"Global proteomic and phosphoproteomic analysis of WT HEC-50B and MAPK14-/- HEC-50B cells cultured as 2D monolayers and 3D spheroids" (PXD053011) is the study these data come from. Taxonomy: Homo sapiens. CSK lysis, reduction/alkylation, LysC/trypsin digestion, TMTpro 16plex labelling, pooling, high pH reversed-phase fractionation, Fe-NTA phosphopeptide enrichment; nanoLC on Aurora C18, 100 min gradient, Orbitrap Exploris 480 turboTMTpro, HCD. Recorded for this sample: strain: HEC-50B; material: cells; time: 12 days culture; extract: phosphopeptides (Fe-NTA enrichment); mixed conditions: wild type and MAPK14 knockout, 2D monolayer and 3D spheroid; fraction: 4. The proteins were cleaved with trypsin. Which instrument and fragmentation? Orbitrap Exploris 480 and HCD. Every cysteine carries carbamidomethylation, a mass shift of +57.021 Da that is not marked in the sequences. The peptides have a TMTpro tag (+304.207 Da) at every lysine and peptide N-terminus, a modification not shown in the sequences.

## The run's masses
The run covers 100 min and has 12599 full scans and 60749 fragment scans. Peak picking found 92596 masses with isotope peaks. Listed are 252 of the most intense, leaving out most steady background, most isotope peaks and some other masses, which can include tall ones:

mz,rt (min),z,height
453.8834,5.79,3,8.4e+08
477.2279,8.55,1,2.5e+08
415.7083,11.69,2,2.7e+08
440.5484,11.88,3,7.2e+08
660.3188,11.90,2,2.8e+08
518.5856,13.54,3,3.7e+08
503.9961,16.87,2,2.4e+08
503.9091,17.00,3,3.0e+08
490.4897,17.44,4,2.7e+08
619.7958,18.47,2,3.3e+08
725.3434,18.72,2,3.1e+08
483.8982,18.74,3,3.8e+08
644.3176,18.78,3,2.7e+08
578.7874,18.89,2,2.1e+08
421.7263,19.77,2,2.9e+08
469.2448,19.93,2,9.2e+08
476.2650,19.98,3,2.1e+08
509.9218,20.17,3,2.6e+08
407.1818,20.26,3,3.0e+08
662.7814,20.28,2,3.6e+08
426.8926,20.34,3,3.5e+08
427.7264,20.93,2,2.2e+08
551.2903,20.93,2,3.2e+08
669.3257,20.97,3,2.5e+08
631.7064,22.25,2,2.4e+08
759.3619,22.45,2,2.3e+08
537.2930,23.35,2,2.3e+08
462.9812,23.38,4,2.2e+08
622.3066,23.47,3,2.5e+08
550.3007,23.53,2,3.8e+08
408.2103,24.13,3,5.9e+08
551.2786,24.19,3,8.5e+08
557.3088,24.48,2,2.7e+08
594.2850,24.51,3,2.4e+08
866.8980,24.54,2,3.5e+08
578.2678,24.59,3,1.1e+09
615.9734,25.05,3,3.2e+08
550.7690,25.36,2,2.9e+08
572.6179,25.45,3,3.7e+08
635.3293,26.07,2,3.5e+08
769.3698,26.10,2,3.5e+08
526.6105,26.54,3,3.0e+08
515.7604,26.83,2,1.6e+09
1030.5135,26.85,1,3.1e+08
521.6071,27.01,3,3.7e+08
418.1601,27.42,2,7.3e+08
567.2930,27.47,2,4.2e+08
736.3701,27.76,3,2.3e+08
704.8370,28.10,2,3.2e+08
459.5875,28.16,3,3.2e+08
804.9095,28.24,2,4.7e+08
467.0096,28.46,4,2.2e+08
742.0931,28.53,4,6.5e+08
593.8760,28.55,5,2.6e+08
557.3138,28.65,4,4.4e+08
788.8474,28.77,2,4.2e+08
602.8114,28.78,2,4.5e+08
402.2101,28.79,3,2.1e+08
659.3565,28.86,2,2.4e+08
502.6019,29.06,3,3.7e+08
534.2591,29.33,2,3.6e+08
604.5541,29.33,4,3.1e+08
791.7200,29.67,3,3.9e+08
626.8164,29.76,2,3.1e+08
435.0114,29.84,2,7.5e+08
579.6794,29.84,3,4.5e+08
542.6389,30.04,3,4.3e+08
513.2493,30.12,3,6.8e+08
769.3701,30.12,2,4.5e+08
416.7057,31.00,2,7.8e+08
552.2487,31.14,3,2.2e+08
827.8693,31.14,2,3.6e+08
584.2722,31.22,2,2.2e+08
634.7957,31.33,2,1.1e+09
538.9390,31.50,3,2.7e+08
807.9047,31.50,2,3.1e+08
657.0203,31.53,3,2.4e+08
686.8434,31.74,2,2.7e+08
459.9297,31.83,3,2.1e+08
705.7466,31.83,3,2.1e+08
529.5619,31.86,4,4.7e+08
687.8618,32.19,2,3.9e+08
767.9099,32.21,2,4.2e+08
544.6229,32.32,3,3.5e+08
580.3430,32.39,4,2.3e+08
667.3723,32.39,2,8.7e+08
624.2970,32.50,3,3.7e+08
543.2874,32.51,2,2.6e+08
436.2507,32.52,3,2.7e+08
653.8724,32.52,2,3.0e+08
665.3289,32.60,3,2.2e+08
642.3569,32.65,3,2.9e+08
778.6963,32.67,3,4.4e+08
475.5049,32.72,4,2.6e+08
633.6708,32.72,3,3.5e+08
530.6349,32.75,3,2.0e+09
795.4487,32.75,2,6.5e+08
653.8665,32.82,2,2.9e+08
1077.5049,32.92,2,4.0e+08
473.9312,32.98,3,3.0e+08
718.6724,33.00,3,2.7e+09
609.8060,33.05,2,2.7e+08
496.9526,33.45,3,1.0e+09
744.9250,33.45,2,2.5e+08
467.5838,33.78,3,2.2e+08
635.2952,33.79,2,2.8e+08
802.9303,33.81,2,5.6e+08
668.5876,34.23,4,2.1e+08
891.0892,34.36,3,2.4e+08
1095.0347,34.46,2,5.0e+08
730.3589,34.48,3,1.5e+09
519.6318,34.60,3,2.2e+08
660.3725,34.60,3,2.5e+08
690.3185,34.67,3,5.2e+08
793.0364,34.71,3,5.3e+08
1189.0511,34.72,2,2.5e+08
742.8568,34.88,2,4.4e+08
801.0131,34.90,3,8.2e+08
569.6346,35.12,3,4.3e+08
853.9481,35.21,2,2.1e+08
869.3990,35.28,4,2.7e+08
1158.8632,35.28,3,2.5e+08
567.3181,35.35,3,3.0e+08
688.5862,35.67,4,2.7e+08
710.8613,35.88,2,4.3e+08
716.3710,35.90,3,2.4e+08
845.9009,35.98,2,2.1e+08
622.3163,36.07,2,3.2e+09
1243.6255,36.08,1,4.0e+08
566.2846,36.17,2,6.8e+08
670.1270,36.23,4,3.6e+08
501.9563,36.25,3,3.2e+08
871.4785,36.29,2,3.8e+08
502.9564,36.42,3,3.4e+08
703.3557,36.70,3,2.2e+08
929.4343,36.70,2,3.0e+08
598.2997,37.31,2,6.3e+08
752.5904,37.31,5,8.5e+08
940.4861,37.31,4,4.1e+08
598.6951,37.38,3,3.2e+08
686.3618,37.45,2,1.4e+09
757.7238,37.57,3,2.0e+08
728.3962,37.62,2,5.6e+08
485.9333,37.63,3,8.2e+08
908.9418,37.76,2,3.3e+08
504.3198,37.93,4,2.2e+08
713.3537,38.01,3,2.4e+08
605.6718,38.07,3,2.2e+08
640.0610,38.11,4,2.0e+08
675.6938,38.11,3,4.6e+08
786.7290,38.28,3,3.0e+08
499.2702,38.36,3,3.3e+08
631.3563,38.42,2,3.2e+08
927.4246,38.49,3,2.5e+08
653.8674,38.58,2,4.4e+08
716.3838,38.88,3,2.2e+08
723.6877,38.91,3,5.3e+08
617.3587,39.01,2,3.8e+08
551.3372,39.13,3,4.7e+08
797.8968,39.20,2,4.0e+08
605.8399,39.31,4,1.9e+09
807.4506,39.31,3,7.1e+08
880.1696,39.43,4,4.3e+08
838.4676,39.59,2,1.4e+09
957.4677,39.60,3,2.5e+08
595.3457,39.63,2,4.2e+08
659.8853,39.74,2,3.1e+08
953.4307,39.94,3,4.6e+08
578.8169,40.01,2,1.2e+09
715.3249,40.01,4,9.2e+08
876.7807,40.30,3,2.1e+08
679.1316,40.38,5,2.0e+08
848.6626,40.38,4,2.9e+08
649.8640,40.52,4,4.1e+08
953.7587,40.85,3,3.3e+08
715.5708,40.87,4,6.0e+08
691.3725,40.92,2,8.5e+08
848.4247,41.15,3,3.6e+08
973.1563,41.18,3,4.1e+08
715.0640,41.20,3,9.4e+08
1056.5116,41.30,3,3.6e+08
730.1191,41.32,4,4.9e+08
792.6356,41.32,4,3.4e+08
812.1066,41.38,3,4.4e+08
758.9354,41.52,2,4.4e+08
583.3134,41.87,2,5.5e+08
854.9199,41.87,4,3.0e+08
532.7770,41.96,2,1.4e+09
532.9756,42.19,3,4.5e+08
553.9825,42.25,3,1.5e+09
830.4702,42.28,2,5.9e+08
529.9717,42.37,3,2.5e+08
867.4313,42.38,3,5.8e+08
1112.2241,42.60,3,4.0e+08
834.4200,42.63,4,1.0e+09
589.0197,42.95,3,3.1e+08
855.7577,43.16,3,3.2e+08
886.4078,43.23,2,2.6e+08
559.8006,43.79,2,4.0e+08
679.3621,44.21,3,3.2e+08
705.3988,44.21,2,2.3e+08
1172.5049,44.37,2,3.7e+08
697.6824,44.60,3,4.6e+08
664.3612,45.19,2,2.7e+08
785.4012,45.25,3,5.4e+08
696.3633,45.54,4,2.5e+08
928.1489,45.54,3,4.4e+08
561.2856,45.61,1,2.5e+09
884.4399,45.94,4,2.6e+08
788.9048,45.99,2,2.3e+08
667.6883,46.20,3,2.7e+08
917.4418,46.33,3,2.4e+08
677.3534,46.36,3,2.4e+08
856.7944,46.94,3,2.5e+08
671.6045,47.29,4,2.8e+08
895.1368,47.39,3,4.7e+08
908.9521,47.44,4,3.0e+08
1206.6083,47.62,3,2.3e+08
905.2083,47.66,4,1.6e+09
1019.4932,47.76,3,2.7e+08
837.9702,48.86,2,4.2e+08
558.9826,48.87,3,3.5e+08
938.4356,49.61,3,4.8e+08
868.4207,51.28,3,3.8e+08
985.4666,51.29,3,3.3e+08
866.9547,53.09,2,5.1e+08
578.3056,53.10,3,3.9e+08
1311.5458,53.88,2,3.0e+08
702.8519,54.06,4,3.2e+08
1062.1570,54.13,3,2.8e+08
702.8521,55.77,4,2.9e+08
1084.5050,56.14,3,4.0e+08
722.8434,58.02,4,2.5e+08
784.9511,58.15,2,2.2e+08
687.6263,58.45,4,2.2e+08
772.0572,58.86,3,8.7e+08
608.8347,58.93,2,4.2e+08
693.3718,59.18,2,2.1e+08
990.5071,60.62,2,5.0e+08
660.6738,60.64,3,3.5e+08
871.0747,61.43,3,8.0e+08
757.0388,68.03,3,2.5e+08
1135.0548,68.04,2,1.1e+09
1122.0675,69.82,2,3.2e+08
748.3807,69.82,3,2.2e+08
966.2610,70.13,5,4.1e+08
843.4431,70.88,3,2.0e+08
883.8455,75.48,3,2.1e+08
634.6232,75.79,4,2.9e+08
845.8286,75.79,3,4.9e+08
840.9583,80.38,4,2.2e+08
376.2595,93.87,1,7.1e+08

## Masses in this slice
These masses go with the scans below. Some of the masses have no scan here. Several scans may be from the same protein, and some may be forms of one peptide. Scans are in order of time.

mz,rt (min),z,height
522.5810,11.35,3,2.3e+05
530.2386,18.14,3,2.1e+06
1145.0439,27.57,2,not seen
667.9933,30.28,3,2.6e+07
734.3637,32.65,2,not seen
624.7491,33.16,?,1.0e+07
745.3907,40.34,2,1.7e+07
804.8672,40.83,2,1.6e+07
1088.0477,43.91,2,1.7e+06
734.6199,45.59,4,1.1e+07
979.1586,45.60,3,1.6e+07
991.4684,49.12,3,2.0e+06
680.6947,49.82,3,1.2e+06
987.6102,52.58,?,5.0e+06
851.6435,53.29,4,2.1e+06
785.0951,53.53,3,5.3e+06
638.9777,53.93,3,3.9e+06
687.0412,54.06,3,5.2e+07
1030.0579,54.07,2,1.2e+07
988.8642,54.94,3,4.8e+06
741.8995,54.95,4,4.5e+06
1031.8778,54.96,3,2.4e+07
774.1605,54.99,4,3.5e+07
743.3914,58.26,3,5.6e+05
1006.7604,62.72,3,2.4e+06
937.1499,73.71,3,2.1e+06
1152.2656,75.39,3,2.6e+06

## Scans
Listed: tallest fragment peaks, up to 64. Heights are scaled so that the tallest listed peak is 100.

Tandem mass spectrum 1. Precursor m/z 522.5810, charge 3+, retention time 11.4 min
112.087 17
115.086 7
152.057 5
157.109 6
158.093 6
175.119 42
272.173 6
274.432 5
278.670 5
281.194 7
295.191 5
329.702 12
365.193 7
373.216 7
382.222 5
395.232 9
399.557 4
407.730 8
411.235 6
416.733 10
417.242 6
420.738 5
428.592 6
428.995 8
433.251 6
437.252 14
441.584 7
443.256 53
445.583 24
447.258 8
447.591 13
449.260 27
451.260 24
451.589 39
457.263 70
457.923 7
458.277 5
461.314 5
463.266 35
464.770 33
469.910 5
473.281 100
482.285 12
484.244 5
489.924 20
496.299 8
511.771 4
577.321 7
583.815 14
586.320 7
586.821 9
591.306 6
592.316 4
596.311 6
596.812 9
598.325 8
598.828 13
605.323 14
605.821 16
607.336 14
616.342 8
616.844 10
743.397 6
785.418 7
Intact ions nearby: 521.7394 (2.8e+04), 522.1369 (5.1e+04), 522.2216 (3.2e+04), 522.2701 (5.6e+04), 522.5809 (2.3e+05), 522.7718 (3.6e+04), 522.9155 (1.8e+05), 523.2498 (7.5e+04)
Leading candidate: no reliable match

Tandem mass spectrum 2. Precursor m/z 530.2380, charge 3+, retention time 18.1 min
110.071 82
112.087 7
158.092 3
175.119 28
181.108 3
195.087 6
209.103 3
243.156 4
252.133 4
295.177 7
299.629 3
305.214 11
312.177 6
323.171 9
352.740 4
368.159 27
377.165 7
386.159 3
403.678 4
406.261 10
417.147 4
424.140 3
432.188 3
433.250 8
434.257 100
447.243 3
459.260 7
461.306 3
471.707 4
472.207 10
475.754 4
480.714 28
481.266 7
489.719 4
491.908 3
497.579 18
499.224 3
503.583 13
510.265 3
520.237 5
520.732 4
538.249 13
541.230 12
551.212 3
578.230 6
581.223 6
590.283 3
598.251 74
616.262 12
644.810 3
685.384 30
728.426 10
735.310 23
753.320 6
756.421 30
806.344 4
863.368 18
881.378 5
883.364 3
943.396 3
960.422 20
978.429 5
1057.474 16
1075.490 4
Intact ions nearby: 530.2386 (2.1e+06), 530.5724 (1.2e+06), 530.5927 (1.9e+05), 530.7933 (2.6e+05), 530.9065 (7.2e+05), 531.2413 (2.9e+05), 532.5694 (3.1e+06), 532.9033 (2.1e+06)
Leading candidate: EPPGAHGS(ph)CHR, 99%
Source protein: Protein KHNYN (KHNYN, O15037)
Ions assigned: 110.071 = immonium H | 112.087 = immonium R-NH3 | 158.092 = y1-NH3 | 175.119 = y1 | 181.108 = int AH-CO | 195.087 = int HG | 209.103 = int AH | 252.133 = int PPG | 299.629 = y5-H3PO4 2+ | 305.214 = whole tag | 312.177 = y2 | 323.171 = int PPGA | 368.159 = y6-H3PO4 2+ | 403.678 = y7-H3PO4 2+ | 406.261 = a1 | 417.147 = y6 2+ | 432.188 = y8-H3PO4 2+ | 434.257 = b1 | 447.243 = b6 2+ | 472.207 = y3 | 475.754 = b7 2+ | 480.714 = y9-H3PO4 2+ | 497.579 = precursor-H3PO4 3+ | 510.265 = b8-H3PO4 2+ | 541.230 = y4-H3PO4 | 578.230 = y10 2+ | 590.283 = b9-H3PO4 2+ | 598.251 = y5-H3PO4 | 685.384 = b4 | 728.426 = a5 | 735.310 = y6-H3PO4 | 756.421 = b5 | 806.344 = y7-H3PO4 | 863.368 = y8-H3PO4 | 960.422 = y9-H3PO4 | 1057.474 = y10-H3PO4

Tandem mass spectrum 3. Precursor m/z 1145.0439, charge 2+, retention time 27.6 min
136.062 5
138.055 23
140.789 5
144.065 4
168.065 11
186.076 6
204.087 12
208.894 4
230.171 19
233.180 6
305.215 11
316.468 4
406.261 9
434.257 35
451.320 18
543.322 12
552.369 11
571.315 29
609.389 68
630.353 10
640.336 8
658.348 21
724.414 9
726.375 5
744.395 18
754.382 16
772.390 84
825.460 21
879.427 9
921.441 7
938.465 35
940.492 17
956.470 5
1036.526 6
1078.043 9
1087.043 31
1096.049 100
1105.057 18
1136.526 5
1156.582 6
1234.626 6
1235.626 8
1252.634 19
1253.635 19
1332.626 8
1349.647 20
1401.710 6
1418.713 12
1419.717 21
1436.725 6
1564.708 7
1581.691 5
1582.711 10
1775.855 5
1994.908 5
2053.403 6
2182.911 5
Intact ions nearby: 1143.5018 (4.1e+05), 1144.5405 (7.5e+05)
Leading candidate: EHSNPS(ph)PSQDTDGTK selected as M+1, 90% or EHSNPSPS(ph)QDTDGTK selected as M+1, 5%
Source protein: Signal-induced proliferation-associated 1-like protein 3 (SIPA1L3, O60292)
Ions assigned, taking the likeliest candidate: 305.215 = whole tag | 406.261 = a1 | 434.257 = b1 | 451.320 = y1 | 543.322 = a2 | 552.369 = y2 | 571.315 = b2 | 609.389 = y3 | 630.353 = a3 | 640.336 = b3-H2O | 658.348 = b3 | 724.414 = y4 | 744.395 = a4 | 754.382 = b4-H2O | 772.390 = b4 | 825.460 = y5 | 938.465 = b6-H3PO4 | 940.492 = y6 | 1234.626 = y9-H2O | 1235.626 = y9-H2O 13C | 1252.634 = y9 | 1253.635 = y9 13C | 1418.713 = y11-H3PO4 | 1419.717 = y11-H3PO4 13C

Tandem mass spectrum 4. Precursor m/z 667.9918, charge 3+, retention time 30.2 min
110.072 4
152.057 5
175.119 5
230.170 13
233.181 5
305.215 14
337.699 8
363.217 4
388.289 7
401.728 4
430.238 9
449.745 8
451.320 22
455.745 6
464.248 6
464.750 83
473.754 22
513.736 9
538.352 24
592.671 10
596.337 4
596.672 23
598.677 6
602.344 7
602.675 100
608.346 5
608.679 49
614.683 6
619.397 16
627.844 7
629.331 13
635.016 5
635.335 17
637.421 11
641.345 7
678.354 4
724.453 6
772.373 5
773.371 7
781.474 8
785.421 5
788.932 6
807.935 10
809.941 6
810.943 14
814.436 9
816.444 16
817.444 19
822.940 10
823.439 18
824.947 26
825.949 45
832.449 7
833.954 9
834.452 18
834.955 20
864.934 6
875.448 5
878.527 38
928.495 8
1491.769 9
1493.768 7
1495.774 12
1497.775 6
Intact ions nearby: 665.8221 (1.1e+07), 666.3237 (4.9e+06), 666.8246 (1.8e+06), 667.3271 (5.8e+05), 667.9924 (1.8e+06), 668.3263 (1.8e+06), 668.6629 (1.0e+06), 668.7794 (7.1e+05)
Leading candidate: GS(ph)SRQGS(ph)PGSVSK, 55% or GSS(ph)RQGS(ph)PGSVSK, 40%
Source protein: Insulin-like growth factor 2 mRNA-binding protein 3 (IGF2BP3, O00425)
Ions assigned, taking the likeliest candidate: 305.215 = whole tag | 337.699 = b4-H3PO4 2+ | 401.728 = b5-H3PO4 2+ | 430.238 = b6-H3PO4 2+ | 451.320 = y1 | 513.736 = b7-H3PO4 2+ | 538.352 = y2 | 635.335 = precursor-H3PO4 3+ | 637.421 = y3 | 724.453 = y4 | 772.373 = b4 | 781.474 = y5 | 878.527 = y6

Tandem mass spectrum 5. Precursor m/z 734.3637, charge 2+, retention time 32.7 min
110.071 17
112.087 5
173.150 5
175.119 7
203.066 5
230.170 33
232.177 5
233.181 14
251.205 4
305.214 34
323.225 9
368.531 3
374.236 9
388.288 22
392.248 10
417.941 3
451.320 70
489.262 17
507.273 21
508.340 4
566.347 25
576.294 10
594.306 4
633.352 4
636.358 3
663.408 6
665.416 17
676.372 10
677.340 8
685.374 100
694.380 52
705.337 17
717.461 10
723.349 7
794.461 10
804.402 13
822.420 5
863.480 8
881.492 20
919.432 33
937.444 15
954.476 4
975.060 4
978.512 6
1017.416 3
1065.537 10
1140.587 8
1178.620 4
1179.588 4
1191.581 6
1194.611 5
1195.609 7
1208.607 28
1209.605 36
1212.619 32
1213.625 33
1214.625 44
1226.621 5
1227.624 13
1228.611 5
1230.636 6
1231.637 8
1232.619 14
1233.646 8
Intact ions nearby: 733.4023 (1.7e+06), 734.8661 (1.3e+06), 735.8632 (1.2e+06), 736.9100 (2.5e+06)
Leading candidate: SDS(ph)EVDK, 98%
Source protein: Activated RNA polymerase II transcriptional coactivator p15 (SUB1, P53999)
Ions assigned: 305.214 = whole tag | 392.248 = b1 | 451.320 = y1 | 489.262 = b2-H2O | 507.273 = b2 | 566.347 = y2 | 576.294 = b3-H3PO4 | 665.416 = y3 | 685.374 = precursor-H3PO4 2+ | 705.337 = b4-H3PO4 | 794.461 = y4 | 804.402 = b5-H3PO4 | 863.480 = y5-H3PO4 | 919.432 = b6-H3PO4 | 978.512 = y6-H3PO4 | 1017.416 = b6

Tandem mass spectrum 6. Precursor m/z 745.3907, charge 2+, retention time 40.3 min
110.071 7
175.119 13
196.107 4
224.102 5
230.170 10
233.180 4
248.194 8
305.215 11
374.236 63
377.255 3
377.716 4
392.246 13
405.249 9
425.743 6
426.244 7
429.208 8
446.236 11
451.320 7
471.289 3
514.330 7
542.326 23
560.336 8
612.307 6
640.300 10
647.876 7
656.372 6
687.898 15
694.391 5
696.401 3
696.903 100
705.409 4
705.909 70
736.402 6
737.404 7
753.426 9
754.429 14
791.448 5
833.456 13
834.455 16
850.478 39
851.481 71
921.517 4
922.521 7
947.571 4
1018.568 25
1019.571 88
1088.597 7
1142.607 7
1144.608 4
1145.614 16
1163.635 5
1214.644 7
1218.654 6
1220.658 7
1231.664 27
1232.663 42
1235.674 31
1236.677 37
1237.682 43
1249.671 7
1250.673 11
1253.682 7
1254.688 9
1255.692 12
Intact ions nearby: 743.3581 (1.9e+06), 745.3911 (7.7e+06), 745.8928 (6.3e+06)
Leading candidate: S(ph)PAPPPLPSSR, 99%
Source protein: BAR/IMD domain-containing adapter protein 2-like 2 (BAIAP2L2, Q6UXY1)
Ions assigned: 175.119 = y1 | 305.215 = whole tag | 425.743 = y8 2+ | 429.208 = y4-NH3 | 446.236 = y4 | 471.289 = b2-H3PO4 | 542.326 = b3-H3PO4 | 612.307 = a3 | 640.300 = b3 | 656.372 = y6 | 696.401 = precursor-H3PO4 2+ | 736.402 = y7-NH3 | 753.426 = y7 | 833.456 = y8-NH3 | 850.478 = y8 | 921.517 = y9 | 1018.568 = y10

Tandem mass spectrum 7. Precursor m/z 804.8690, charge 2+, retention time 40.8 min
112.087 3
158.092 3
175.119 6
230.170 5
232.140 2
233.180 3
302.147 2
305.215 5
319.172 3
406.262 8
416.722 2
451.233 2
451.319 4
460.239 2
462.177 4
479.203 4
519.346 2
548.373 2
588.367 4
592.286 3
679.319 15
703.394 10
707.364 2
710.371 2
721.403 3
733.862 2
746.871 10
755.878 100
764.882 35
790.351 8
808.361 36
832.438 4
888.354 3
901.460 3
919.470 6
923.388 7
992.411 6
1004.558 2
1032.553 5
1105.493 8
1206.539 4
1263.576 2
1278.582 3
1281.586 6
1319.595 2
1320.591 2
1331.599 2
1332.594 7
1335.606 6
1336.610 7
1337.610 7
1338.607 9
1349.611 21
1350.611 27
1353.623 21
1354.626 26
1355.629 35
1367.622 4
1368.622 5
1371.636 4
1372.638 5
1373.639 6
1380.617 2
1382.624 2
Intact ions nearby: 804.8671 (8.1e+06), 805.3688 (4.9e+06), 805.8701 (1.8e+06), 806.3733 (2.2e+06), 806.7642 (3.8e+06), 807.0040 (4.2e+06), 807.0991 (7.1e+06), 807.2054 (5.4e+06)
Leading candidate: TLS(ph)DESLCSGR, 99%
Source protein: Signal-induced proliferation-associated 1-like protein 3 (SIPA1L3, O60292)
Ions assigned: 112.087 = immonium R-NH3 | 158.092 = y1-NH3 | 175.119 = y1 | 232.140 = y2 | 302.147 = y3-NH3 | 305.215 = whole tag | 319.172 = y3 | 406.262 = b1 | 462.177 = y4-NH3 | 479.203 = y4 | 519.346 = b2 | 588.367 = b3-H3PO4 | 592.286 = y5 | 679.319 = y6 | 703.394 = b4-H3PO4 | 755.878 = precursor-H3PO4 2+ | 790.351 = y7-H2O | 808.361 = y7 | 832.438 = b5-H3PO4 | 919.470 = b6-H3PO4 | 923.388 = y8 | 992.411 = y9-H3PO4 | 1032.553 = b7-H3PO4 | 1105.493 = y10-H3PO4

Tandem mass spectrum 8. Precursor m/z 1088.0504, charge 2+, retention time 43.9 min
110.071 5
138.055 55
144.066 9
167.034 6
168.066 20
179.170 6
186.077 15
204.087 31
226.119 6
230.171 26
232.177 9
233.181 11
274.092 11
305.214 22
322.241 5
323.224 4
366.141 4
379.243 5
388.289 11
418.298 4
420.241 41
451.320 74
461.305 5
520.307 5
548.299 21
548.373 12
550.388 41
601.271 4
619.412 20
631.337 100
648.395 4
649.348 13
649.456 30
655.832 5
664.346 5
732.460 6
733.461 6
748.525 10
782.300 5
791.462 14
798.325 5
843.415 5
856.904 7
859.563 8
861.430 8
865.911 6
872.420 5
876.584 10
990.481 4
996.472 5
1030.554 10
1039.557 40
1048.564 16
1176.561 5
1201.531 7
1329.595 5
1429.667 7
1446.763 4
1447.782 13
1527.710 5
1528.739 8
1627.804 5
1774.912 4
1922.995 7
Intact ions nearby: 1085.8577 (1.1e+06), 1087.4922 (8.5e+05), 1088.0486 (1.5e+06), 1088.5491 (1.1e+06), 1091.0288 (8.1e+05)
Leading candidate: DQT(ph)PDENDQVVVK, 99%
Source protein: Insulin-like growth factor 2 mRNA-binding protein 3 (IGF2BP3, O00425)
Ions assigned: 305.214 = whole tag | 420.241 = b1 | 451.320 = y1 | 520.307 = a2 | 548.299 = b2 | 550.388 = y2 | 631.337 = b3-H3PO4 | 649.456 = y3 | 748.525 = y4 | 843.415 = b5-H3PO4 | 859.563 = y5-NH3 | 876.584 = y5 | 1201.531 = b8-H3PO4 | 1329.595 = b9-H3PO4 | 1446.763 = y10 | 1527.710 = b11-H3PO4

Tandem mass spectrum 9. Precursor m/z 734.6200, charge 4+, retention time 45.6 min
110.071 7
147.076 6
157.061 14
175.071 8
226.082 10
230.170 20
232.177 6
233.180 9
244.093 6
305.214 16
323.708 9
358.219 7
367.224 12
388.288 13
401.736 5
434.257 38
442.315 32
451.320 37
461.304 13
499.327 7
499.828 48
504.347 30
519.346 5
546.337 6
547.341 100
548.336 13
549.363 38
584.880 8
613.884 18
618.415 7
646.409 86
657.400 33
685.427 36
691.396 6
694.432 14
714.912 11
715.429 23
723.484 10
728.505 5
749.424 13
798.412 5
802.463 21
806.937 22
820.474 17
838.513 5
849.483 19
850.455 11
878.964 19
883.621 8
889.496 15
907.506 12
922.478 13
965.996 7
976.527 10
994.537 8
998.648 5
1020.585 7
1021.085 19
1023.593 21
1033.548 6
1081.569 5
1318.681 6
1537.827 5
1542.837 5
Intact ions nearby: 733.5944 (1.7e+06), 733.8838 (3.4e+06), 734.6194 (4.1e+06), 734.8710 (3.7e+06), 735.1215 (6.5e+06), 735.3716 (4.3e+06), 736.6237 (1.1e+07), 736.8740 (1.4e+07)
Leading candidate: ELVSSSSSGSDS(ph)DSEVDKK, 98%
Source protein: Activated RNA polymerase II transcriptional coactivator p15 (SUB1, P53999)
Ions assigned: 147.076 = int SS-CO | 157.061 = int SS-H2O | 175.071 = int SS | 305.214 = whole tag | 434.257 = b1 | 442.315 = y2 2+ | 451.320 = y1 | 499.828 = y3 2+ | 519.346 = a2 | 547.341 = b2 | 548.336 = int DK | 549.363 = y4 2+ | 613.884 = y5 2+ | 618.415 = a3 | 646.409 = b3 | 657.400 = y6 2+ | 714.912 = y7 2+ | 715.429 = b4-H2O | 749.424 = y8-H3PO4 2+ | 798.412 = y8 2+ | 802.463 = b5-H2O | 806.937 = y9-H3PO4 2+ | 820.474 = b5 | 850.455 = y10-H3PO4 2+ | 878.964 = y11-H3PO4 2+ | 883.621 = y2 | 889.496 = b6-H2O | 907.506 = b6 | 922.478 = y12-H3PO4 2+ | 965.996 = y13-H3PO4 2+ | 976.527 = b7-H2O | 994.537 = b7 | 998.648 = y3 | 1081.569 = b8

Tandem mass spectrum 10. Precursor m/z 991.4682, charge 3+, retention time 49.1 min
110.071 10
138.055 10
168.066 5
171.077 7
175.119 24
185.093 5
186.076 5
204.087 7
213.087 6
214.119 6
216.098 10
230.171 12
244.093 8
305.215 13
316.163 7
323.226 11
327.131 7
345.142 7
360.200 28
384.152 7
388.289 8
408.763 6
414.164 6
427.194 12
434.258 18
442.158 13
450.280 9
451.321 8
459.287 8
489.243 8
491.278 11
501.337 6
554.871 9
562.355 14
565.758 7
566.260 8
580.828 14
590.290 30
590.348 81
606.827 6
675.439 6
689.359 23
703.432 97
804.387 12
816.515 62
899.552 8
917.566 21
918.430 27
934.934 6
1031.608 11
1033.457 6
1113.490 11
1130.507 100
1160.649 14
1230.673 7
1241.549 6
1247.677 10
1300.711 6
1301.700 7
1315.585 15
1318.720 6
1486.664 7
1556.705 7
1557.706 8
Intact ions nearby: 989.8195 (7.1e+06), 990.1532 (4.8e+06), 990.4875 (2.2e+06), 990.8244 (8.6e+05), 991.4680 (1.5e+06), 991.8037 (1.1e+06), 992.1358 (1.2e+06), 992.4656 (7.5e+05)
Leading candidate: EGVILTNESAAS(ph)TGQPDNDVTEGQR, 55% or EGVILTNESAAST(ph)GQPDNDVTEGQR, 40%
Source protein: RNA cytosine C(5)-methyltransferase NSUN2 (NSUN2, Q08J23)
Ions assigned, taking the likeliest candidate: 175.119 = y1 | 185.093 = int PD-CO | 213.087 = int PD | 216.098 = int TN | 244.093 = int NE | 305.215 = whole tag | 327.131 = int PDN | 345.142 = int TNE | 360.200 = y3 | 434.258 = b1 | 442.158 = int PDND | 489.243 = y4 | 491.278 = b2 | 562.355 = a3 | 565.758 = y10 2+ | 566.260 = y10 2+ 13C | 590.290 = y5 | 590.348 = b3 | 675.439 = a4 | 689.359 = y6 | 703.432 = b4 | 804.387 = y7 | 816.515 = b5 | 899.552 = b6-H2O | 917.566 = b6 | 918.430 = y8 | 1031.608 = b7 | 1033.457 = y9 | 1113.490 = y10-NH3 | 1130.507 = y10 | 1160.649 = b8 | 1241.549 = y23 2+ | 1247.677 = b9 | 1300.711 = b10-H2O | 1301.700 = b10-NH3 | 1315.585 = y12 | 1318.720 = b10 | 1556.705 = y15-H3PO4 | 1557.706 = y15-H3PO4 13C

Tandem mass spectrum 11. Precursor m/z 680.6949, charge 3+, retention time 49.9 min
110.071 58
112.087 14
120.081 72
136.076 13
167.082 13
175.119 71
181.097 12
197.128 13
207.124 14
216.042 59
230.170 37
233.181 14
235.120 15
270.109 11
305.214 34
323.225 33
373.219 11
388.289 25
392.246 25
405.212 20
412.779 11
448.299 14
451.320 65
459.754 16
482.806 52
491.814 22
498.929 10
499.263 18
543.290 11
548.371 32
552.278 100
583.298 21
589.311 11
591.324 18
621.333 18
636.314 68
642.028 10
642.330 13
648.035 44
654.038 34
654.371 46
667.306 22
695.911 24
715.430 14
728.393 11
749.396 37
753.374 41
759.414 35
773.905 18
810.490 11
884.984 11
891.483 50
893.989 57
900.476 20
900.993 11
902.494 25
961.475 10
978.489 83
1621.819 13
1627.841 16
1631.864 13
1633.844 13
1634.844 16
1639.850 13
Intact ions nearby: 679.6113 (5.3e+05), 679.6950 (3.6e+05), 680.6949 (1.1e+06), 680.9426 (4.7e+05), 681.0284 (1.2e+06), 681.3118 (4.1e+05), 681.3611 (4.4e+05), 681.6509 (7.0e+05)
Leading candidate: SKAS(ph)PTLDFTER, 99%
Source protein: Synaptojanin-1 (SYNJ1, O43426)
Ions assigned: 112.087 = immonium R-NH3 | 120.081 = immonium F | 175.119 = y1 | 305.214 = whole tag | 392.246 = b1 | 405.212 = y3 | 412.779 = b2 2+ | 448.299 = b3 2+ | 482.806 = b4-H3PO4 2+ | 552.278 = y4 | 648.035 = precursor-H3PO4 3+ | 667.306 = y5 | 695.911 = b8-H3PO4 2+ | 978.489 = y8

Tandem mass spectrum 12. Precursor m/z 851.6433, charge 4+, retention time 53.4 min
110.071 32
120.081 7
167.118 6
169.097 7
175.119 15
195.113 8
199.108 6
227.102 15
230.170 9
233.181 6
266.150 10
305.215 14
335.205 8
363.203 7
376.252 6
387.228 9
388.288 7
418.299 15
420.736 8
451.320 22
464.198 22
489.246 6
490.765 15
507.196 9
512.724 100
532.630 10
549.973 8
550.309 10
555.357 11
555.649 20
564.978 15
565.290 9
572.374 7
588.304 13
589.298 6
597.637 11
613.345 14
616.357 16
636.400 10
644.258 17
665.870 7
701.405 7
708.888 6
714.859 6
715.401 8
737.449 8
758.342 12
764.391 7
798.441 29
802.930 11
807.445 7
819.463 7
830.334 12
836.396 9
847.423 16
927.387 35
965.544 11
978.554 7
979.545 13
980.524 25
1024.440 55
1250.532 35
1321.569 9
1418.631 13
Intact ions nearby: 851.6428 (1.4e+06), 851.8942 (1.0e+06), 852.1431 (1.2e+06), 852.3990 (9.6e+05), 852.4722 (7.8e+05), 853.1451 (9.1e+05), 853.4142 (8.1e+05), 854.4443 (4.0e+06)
Leading candidate: LHNGNAS(ph)PPRVPS(ph)PPPAPEPPWHCGDR, 99%
Source protein: Protein KHNYN (KHNYN, O15037)
Ions assigned: 110.071 = immonium H | 167.118 = int PP-CO | 169.097 = int PA | 175.119 = y1 | 195.113 = int PP | 199.108 = int PE-CO | 227.102 = int PE | 266.150 = int PPA | 305.215 = whole tag | 335.205 = b3 2+ | 363.203 = int PPPA | 418.299 = b1 | 420.736 = b5 2+ | 464.198 = y7 2+ | 490.765 = b7-H3PO4 2+ | 507.196 = y4 | 512.724 = y8 2+ | 555.357 = b2 | 589.298 = int PPPAPE | 644.258 = y5 | 665.870 = b10-H3PO4 2+ | 714.859 = b10 2+ | 715.401 = b11-H3PO4 2+ | 758.342 = y13 2+ | 764.391 = b11 2+ | 830.334 = y6 | 847.423 = b13-H3PO4 2+ | 927.387 = y7 | 980.524 = b7-H3PO4 | 1024.440 = y8 | 1250.532 = y10 | 1321.569 = y11 | 1418.631 = y12

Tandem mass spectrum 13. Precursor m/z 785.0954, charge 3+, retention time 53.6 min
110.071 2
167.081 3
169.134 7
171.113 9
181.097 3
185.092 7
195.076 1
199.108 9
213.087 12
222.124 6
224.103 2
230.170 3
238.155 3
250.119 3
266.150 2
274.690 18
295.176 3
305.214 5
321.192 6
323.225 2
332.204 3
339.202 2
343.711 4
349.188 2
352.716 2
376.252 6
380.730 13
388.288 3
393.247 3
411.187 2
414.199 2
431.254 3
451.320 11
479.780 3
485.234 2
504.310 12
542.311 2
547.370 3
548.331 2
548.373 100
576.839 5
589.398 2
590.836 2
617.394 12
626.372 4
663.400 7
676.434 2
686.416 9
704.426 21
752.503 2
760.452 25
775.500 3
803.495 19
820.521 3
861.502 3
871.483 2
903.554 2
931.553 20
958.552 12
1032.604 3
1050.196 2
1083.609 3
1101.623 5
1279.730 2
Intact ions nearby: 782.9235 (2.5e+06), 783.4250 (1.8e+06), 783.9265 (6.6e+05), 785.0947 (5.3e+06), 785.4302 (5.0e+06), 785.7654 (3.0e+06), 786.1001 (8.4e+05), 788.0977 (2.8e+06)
Leading candidate: AQLSVQTS(ph)PVPTPDPK, 99%
Source protein: Synaptojanin-1 (SYNJ1, O43426)
Ions assigned: 171.113 = int PT-CO | 181.097 = int PT-H2O | 185.092 = int PD-CO | 199.108 = int PT | 213.087 = int PD | 274.690 = y2 2+ | 305.214 = whole tag | 332.204 = y3 2+ | 376.252 = b1 | 380.730 = y4 2+ | 411.187 = int PTPD | 431.254 = y5 2+ | 451.320 = y1 | 479.780 = y6 2+ | 504.310 = b2 | 548.373 = y2 | 589.398 = a3 | 617.394 = b3 | 663.400 = y3 | 676.434 = a4 | 686.416 = b4-H2O | 704.426 = b4 | 760.452 = y4 | 775.500 = a5 | 803.495 = b5 | 861.502 = y5 | 903.554 = a6 | 931.553 = b6 | 958.552 = y6 | 1032.604 = b7 | 1101.623 = b8-H3PO4

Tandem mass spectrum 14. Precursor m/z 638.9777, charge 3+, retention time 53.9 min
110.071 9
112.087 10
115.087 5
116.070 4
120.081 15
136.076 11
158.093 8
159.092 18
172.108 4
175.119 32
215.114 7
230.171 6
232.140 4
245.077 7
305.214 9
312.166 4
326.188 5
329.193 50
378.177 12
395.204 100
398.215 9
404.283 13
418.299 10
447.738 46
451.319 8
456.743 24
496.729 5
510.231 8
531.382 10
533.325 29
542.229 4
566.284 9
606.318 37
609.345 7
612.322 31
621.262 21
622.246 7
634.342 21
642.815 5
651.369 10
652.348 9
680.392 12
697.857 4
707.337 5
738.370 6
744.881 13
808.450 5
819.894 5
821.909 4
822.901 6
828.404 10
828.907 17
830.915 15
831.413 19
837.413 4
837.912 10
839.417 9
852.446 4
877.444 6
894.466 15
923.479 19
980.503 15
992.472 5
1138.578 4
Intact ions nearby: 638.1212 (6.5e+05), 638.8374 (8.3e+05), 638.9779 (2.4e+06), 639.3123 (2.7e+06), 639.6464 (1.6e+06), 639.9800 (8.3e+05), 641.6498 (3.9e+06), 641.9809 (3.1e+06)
Leading candidate: VEFQDGWPRS(ph)PGR, 99%
Source protein: Signal-induced proliferation-associated 1-like protein 3 (SIPA1L3, O60292)
Ions assigned: 112.087 = immonium R-NH3 | 120.081 = immonium F | 158.093 = y1-NH3 | 159.092 = immonium W | 175.119 = y1 | 215.114 = y2-NH3 | 232.140 = y2 | 305.214 = whole tag | 312.166 = y3-NH3 | 326.188 = y6-H3PO4 2+ | 329.193 = y3 | 398.215 = y4-H3PO4 | 404.283 = b1 | 447.738 = y8-H3PO4 2+ | 496.729 = y8 2+ | 533.325 = b2 | 606.318 = precursor-H3PO4 3+ | 642.815 = y11-H3PO4 2+ | 651.369 = y6-H3PO4 | 680.392 = b3 | 707.337 = y12-H3PO4 2+ | 744.881 = b10-H3PO4 2+ | 808.450 = b4 | 894.466 = y8-H3PO4 | 923.479 = b5 | 980.503 = b6

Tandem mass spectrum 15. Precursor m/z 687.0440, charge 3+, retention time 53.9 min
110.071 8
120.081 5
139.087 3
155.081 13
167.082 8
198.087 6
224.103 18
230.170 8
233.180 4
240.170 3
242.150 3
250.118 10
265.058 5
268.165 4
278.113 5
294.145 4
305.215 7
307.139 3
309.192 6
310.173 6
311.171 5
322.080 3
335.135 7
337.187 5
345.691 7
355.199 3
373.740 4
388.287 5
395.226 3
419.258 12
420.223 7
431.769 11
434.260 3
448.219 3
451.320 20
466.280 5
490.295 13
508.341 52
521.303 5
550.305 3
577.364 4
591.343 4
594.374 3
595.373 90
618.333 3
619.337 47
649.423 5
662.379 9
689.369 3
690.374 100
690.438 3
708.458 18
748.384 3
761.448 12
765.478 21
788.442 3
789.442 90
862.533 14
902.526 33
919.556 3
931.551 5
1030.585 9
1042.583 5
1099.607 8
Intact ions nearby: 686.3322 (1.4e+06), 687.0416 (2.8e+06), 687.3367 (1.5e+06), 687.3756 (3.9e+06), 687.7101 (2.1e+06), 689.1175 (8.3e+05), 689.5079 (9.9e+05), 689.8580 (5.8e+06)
Leading candidate: NAEAVLQS(ph)PGLSGK, 99%
Source protein: Protein flightless-1 homolog (FLII, Q13045)
Ions assigned: 155.081 = int PG | 242.150 = int LQ | 265.058 = int S(ph)P | 268.165 = int PGL | 305.215 = whole tag | 322.080 = int S(ph)PG | 355.199 = int PGLS | 419.258 = b1 | 431.769 = y6 2+ | 451.320 = y1 | 466.280 = y7-H3PO4 2+ | 490.295 = b2 | 508.341 = y2 | 577.364 = y3-H2O | 591.343 = a3 | 595.373 = y3 | 619.337 = b3 | 662.379 = a4 | 690.374 = b4 | 708.458 = y4 | 761.448 = a5 | 765.478 = y5 | 789.442 = b5 | 862.533 = y6 | 902.526 = b6 | 931.551 = y7-H3PO4 | 1030.585 = b7 | 1099.607 = b8-H3PO4

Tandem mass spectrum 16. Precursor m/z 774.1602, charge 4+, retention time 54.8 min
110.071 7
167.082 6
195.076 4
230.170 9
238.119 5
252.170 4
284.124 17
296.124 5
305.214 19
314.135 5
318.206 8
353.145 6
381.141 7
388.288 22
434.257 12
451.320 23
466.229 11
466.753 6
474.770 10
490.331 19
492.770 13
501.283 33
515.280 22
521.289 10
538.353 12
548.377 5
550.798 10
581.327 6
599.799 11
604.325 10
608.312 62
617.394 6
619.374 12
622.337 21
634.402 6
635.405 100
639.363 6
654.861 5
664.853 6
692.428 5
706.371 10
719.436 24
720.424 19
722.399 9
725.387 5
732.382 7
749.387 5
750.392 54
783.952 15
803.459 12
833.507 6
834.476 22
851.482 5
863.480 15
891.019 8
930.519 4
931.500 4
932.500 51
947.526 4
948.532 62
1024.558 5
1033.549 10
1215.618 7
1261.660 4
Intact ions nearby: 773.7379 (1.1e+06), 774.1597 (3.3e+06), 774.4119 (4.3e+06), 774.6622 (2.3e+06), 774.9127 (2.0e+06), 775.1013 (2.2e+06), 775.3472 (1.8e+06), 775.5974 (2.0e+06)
Leading candidate: ESTQLS(ph)PADLTEGKPTDPSK, 99%
Source protein: RNA cytosine C(5)-methyltransferase NSUN2 (NSUN2, Q08J23)
Ions assigned: 284.124 = int PAD | 296.124 = int PTD-H2O | 305.214 = whole tag | 314.135 = int PTD | 318.206 = y3 2+ | 434.257 = b1 | 451.320 = y1 | 474.770 = y6 2+ | 490.331 = int GK | 521.289 = b2 | 538.353 = y2 | 604.325 = b3-H2O | 617.394 = y3-H2O | 619.374 = int EGK | 622.337 = b3 | 635.405 = y3 | 719.436 = y8 2+ | 720.424 = int TEGK | 722.399 = a4 | 732.382 = b4-H2O | 750.392 = b4 | 783.952 = y9 2+ | 834.476 = y10 2+ | 851.482 = y5 | 863.480 = b5 | 891.019 = y11 2+ | 930.519 = y6-H2O | 931.500 = y6-NH3 | 932.500 = b6-H3PO4 | 948.532 = y6 | 1024.558 = b14-H3PO4 2+ | 1215.618 = b9-H3PO4

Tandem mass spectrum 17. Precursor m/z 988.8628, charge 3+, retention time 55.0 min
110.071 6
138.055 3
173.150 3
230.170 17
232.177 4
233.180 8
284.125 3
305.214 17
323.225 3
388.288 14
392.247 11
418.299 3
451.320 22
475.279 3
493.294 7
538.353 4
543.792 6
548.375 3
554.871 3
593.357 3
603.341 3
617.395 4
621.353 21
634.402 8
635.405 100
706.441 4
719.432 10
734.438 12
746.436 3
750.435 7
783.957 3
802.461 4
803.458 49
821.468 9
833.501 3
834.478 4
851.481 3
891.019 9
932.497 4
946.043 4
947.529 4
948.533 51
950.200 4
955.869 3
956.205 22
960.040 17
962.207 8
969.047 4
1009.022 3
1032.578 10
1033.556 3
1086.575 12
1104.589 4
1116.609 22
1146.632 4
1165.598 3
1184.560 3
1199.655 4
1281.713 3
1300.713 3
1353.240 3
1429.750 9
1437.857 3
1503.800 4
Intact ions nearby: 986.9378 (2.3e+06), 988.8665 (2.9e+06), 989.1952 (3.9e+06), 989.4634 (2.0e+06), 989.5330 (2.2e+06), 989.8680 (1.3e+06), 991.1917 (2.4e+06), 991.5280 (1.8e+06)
Relative to scan 16, the neutral mass is about 129.05 Da lighter. The peaks in common include scan 16's y2, y3, y5, y6, y8 2+, y9 2+, y10 2+ and y11 2+. Shifted by that mass: scan 16's b2 to 392.247 (b1 here), b3 to 493.294 (b2 here), b4 to 621.353 (b3 here), b5 to 734.438 (b4 here).
Leading candidate: STQLS(ph)PADLTEGKPTDPSK, 99%
Source protein: RNA cytosine C(5)-methyltransferase NSUN2 (NSUN2, Q08J23)
Ions assigned: 284.125 = int PAD | 305.214 = whole tag | 392.247 = b1 | 451.320 = y1 | 475.279 = b2-H2O | 493.294 = b2 | 538.353 = y2 | 593.357 = a3 | 603.341 = b3-H2O | 617.395 = y3-H2O | 621.353 = b3 | 635.405 = y3 | 706.441 = a4 | 719.432 = y8 2+ | 734.438 = b4 | 746.436 = int KPTD | 750.435 = y4 | 783.957 = y9 2+ | 803.458 = b5-H3PO4 | 834.478 = y10 2+ | 851.481 = y5 | 891.019 = y11 2+ | 948.533 = y6 | 956.205 = precursor-H3PO4 3+ | 960.040 = b13-H3PO4 2+ | 1009.022 = b13 2+ | 1032.578 = y14 2+ | 1086.575 = b8-H3PO4 | 1116.609 = b16-H3PO4 2+ | 1165.598 = b16 2+ | 1184.560 = b8 | 1199.655 = b9-H3PO4 | 1300.713 = b10-H3PO4 | 1429.750 = b11-H3PO4 | 1437.857 = y8

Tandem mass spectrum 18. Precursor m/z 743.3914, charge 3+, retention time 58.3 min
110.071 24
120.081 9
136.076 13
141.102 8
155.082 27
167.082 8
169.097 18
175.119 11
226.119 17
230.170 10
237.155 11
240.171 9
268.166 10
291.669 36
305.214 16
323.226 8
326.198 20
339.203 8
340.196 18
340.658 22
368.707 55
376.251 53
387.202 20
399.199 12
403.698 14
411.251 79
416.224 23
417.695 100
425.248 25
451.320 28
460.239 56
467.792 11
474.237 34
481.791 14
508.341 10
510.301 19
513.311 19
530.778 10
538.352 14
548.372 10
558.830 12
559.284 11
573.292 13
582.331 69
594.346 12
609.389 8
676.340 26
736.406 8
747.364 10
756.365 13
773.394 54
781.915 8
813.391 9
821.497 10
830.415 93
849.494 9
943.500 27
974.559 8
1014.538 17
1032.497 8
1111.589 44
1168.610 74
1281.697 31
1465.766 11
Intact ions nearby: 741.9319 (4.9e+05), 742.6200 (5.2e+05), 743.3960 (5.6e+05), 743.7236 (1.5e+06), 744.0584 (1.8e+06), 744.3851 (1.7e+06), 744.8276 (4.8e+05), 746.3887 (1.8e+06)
Leading candidate: AHS(ph)PGLLGPALGPPYPSGR, 99%
Source protein: BAR/IMD domain-containing adapter protein 2-like 2 (BAIAP2L2, Q6UXY1)
Ions assigned: 110.071 = immonium H | 136.076 = immonium Y | 141.102 = int PA-CO | 155.082 = int PG | 169.097 = int PA | 175.119 = y1 | 226.119 = int GPA | 268.166 = int PGL | 291.669 = b3-H3PO4 2+ | 305.214 = whole tag | 339.203 = int LGPA | 340.196 = b4-H3PO4 2+ | 340.658 = b3 2+ | 368.707 = b5-H3PO4 2+ | 376.251 = b1 | 387.202 = y7 2+ | 399.199 = y4-NH3 | 416.224 = y4 | 417.695 = b5 2+ | 425.248 = b6-H3PO4 2+ | 474.237 = b6 2+ | 481.791 = b7-H3PO4 2+ | 510.301 = b8-H3PO4 2+ | 513.311 = b2 | 530.778 = b7 2+ | 558.830 = b9-H3PO4 2+ | 559.284 = b8 2+ | 582.331 = b3-H3PO4 | 594.346 = b10-H3PO4 2+ | 676.340 = y6 | 736.406 = b5-H3PO4 | 756.365 = y7-NH3 | 773.394 = y7 | 813.391 = y8-NH3 | 830.415 = y8 | 849.494 = b6-H3PO4 | 943.500 = y9 | 1014.538 = y10 | 1111.589 = y11 | 1168.610 = y12 | 1281.697 = y13

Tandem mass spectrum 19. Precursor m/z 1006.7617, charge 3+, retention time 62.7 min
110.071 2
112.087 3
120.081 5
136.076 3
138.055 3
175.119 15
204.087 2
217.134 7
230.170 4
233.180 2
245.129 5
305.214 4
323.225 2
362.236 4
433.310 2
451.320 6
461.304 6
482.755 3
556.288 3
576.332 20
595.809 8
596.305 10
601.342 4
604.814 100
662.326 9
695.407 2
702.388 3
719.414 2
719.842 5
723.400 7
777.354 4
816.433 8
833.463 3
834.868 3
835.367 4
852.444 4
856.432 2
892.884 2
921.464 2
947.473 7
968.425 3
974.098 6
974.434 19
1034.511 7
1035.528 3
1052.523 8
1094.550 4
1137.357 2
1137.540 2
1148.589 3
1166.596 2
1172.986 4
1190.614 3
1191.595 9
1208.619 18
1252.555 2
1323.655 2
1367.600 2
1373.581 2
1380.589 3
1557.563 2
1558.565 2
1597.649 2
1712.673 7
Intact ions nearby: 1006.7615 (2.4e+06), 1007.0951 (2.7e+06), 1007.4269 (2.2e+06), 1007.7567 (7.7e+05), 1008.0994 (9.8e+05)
Leading candidate: GVDFES(ph)SEDDDDDPFMNTSSLRR, 60% or GVDFESS(ph)EDDDDDPFMNTSSLRR, 40%
Source protein: Double-strand break repair protein MRE11 (MRE11, P49959)
Ions assigned, taking the likeliest candidate: 112.087 = immonium R-NH3 | 120.081 = immonium F | 175.119 = y1 | 217.134 = int PF-CO | 245.129 = int PF | 305.214 = whole tag | 362.236 = b1 | 433.310 = a2 | 461.304 = b2 | 482.755 = y8 2+ | 556.288 = y9 2+ | 576.332 = b3 | 595.809 = y10-H2O 2+ | 596.305 = y10-NH3 2+ | 601.342 = y5-NH3 | 604.814 = y10 2+ | 662.326 = y11 2+ | 695.407 = a4 | 702.388 = y6-NH3 | 719.414 = y6 | 719.842 = y12 2+ | 723.400 = b4 | 777.354 = y13 2+ | 816.433 = y7-NH3 | 833.463 = y7 | 834.868 = y14 2+ | 835.367 = y14 2+ 13C | 852.444 = b5 | 921.464 = b6-H3PO4 | 947.473 = y8-NH3 | 974.098 = precursor-H3PO4 3+ | 974.434 = precursor-H3PO4 3+ 13C | 1094.550 = y9-NH3 | 1137.540 = b8-H3PO4 | 1172.986 = y20-H3PO4 2+ | 1190.614 = y10-H2O | 1191.595 = y10-NH3 | 1208.619 = y10 | 1252.555 = b9-H3PO4 | 1323.655 = y11 | 1367.600 = b10-H3PO4 | 1373.581 = b22-H3PO4 2+ | 1597.649 = b12-H3PO4 | 1712.673 = b13-H3PO4

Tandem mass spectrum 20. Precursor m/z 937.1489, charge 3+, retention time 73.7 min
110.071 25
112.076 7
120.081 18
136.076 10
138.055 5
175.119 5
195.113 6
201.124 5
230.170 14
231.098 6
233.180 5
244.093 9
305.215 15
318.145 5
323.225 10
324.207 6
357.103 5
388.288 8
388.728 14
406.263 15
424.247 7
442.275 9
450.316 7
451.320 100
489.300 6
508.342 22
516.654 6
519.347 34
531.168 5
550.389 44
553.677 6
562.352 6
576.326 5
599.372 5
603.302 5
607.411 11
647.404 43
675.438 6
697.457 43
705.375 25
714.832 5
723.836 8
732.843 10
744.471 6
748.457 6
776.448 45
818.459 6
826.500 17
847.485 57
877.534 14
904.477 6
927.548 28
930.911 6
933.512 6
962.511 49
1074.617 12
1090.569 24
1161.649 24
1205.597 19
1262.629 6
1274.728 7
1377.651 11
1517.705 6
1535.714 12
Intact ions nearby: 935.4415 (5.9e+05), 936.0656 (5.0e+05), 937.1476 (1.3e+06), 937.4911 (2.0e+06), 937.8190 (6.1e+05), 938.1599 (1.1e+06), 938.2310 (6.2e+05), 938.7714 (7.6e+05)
Leading candidate: TIQEADQDGDSAISFTEFVK, 99%
Source protein: Calcineurin B homologous protein 1 (CHP1, Q99653)
Ions assigned: 120.081 = immonium F | 201.124 = int IS | 231.098 = int TE | 244.093 = int DQ | 305.215 = whole tag | 406.263 = b1 | 451.320 = y1 | 519.347 = b2 | 550.389 = y2 | 647.404 = b3 | 697.457 = y3 | 748.457 = a4 | 776.448 = b4 | 826.500 = y4 | 847.485 = b5 | 927.548 = y5 | 962.511 = b6 | 1074.617 = y6 | 1090.569 = b7 | 1161.649 = y7 | 1205.597 = b8 | 1262.629 = b9 | 1274.728 = y8 | 1377.651 = b10 | 1517.705 = b12-H2O | 1535.714 = b12

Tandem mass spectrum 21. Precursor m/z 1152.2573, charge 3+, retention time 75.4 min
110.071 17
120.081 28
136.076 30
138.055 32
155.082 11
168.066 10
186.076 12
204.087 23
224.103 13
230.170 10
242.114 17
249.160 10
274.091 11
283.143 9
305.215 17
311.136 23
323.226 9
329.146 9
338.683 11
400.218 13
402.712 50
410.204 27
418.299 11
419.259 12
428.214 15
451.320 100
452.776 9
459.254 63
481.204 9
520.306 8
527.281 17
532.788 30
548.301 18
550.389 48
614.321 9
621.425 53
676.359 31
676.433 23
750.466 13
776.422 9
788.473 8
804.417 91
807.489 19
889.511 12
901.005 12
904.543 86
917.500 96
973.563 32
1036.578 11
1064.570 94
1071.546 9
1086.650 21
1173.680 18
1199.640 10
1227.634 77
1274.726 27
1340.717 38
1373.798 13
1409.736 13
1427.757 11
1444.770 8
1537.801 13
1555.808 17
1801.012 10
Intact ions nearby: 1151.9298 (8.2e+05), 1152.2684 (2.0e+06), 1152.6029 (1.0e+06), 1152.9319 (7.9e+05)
Leading candidate: NEQQLFYISQPGSSVVTSLS(ph)PGEAVK selected as M+1, 90%
Source protein: Double-strand break repair protein MRE11 (MRE11, P49959)
Ions assigned: 120.081 = immonium F | 136.076 = immonium Y | 155.082 = int PG | 224.103 = int PGS-H2O | 242.114 = int PGS | 283.143 = int QPG | 305.215 = whole tag | 329.146 = int PGSS | 419.259 = b1 | 428.214 = int PGSSV | 451.320 = y1 | 452.776 = y6 2+ | 520.306 = a2 | 527.281 = int PGSSVV | 548.301 = b2 | 550.389 = y2 | 621.425 = y3 | 676.359 = b3 | 750.466 = y4 | 776.422 = a4 | 804.417 = b4 | 807.489 = y5 | 889.511 = a5 | 901.005 = y16-H3PO4 2+ | 904.543 = y6 | 917.500 = b5 | 973.563 = y7-H3PO4 | 1036.578 = a6 | 1064.570 = b6 | 1071.546 = y7 | 1086.650 = y8-H3PO4 | 1173.680 = y9-H3PO4 | 1199.640 = a7 | 1227.634 = b7 | 1274.726 = y10-H3PO4 | 1340.717 = b8 | 1373.798 = y11-H3PO4 | 1409.736 = b9-H2O | 1427.757 = b9 | 1537.801 = b10-H2O | 1555.808 = b10 | 1801.012 = y16-H3PO4

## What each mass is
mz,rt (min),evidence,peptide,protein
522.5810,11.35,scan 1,no label,-
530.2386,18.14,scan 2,EPPGAHGS(ph)CHR,KHNYN
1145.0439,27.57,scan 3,EHSNPS(ph)PSQDTDGTK selected as M+1 (site uncertain),SIPA1L3
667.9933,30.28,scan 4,GS(ph)SRQGS(ph)PGSVSK (site uncertain),IGF2BP3
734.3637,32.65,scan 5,SDS(ph)EVDK,SUB1
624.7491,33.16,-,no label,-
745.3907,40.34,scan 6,S(ph)PAPPPLPSSR,BAIAP2L2
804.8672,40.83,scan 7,TLS(ph)DESLCSGR,SIPA1L3
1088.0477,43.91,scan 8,DQT(ph)PDENDQVVVK,IGF2BP3
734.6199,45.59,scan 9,ELVSSSSSGSDS(ph)DSEVDKK,SUB1
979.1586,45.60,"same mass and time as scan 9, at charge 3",ELVSSSSSGSDS(ph)DSEVDKK,SUB1
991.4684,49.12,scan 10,EGVILTNESAAS(ph)TGQPDNDVTEGQR (site uncertain),NSUN2
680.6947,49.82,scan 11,SKAS(ph)PTLDFTER,SYNJ1
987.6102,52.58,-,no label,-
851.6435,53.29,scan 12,LHNGNAS(ph)PPRVPS(ph)PPPAPEPPWHCGDR,KHNYN
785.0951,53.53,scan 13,AQLSVQTS(ph)PVPTPDPK,SYNJ1
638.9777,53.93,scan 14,VEFQDGWPRS(ph)PGR,SIPA1L3
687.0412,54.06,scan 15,NAEAVLQS(ph)PGLSGK,FLII
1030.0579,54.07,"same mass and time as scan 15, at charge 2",NAEAVLQS(ph)PGLSGK,FLII
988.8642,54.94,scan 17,STQLS(ph)PADLTEGKPTDPSK,NSUN2
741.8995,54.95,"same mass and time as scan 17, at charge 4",STQLS(ph)PADLTEGKPTDPSK,NSUN2
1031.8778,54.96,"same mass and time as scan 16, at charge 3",ESTQLS(ph)PADLTEGKPTDPSK,NSUN2
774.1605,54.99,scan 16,ESTQLS(ph)PADLTEGKPTDPSK,NSUN2
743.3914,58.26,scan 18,AHS(ph)PGLLGPALGPPYPSGR,BAIAP2L2
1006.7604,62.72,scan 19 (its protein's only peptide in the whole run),GVDFES(ph)SEDDDDDPFMNTSSLRR (site uncertain),MRE11 (rests on one peptide)
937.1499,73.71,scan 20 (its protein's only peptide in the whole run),TIQEADQDGDSAISFTEFVK,CHP1 (rests on one peptide)
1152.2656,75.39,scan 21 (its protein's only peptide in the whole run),NEQQLFYISQPGSSVVTSLS(ph)PGEAVK selected as M+1,MRE11 (rests on one peptide)

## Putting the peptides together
- Scans 2 and 12: 2 peptides of Protein KHNYN (KHNYN, O15037). These scans cover residues 324-334 and 347-373 of its 678 residues.
- Scans 3, 7 and 14: 3 peptides of Signal-induced proliferation-associated 1-like protein 3 (SIPA1L3, O60292). These scans cover residues 95-109, 149-161 and 1542-1552 of its 1781 residues.
- Scans 4 and 8: 2 peptides of Insulin-like growth factor 2 mRNA-binding protein 3 (IGF2BP3, O00425). These scans cover residues 178-190 and 526-538 of its 579 residues.
- Scans 5 and 9: 2 peptides of Activated RNA polymerase II transcriptional coactivator p15 (SUB1, P53999). These scans cover residues 6-24 of its 127 residues.
- Scans 6 and 18: 2 peptides of BAR/IMD domain-containing adapter protein 2-like 2 (BAIAP2L2, Q6UXY1). These scans cover residues 229-247 and 465-475 of its 529 residues.
- Scans 10, 16 and 17: 3 peptides of RNA cytosine C(5)-methyltransferase NSUN2 (NSUN2, Q08J23). These scans cover residues 451-470 and 713-737 of its 767 residues.
- Scans 11 and 13: 2 peptides of Synaptojanin-1 (SYNJ1, O43426). These scans cover residues 1338-1353 and 1562-1573 of its 1573 residues.
- Scans 19 and 21: 2 peptides of Double-strand break repair protein MRE11 (MRE11, P49959). These scans cover residues 256-281 and 683-705 of its 708 residues.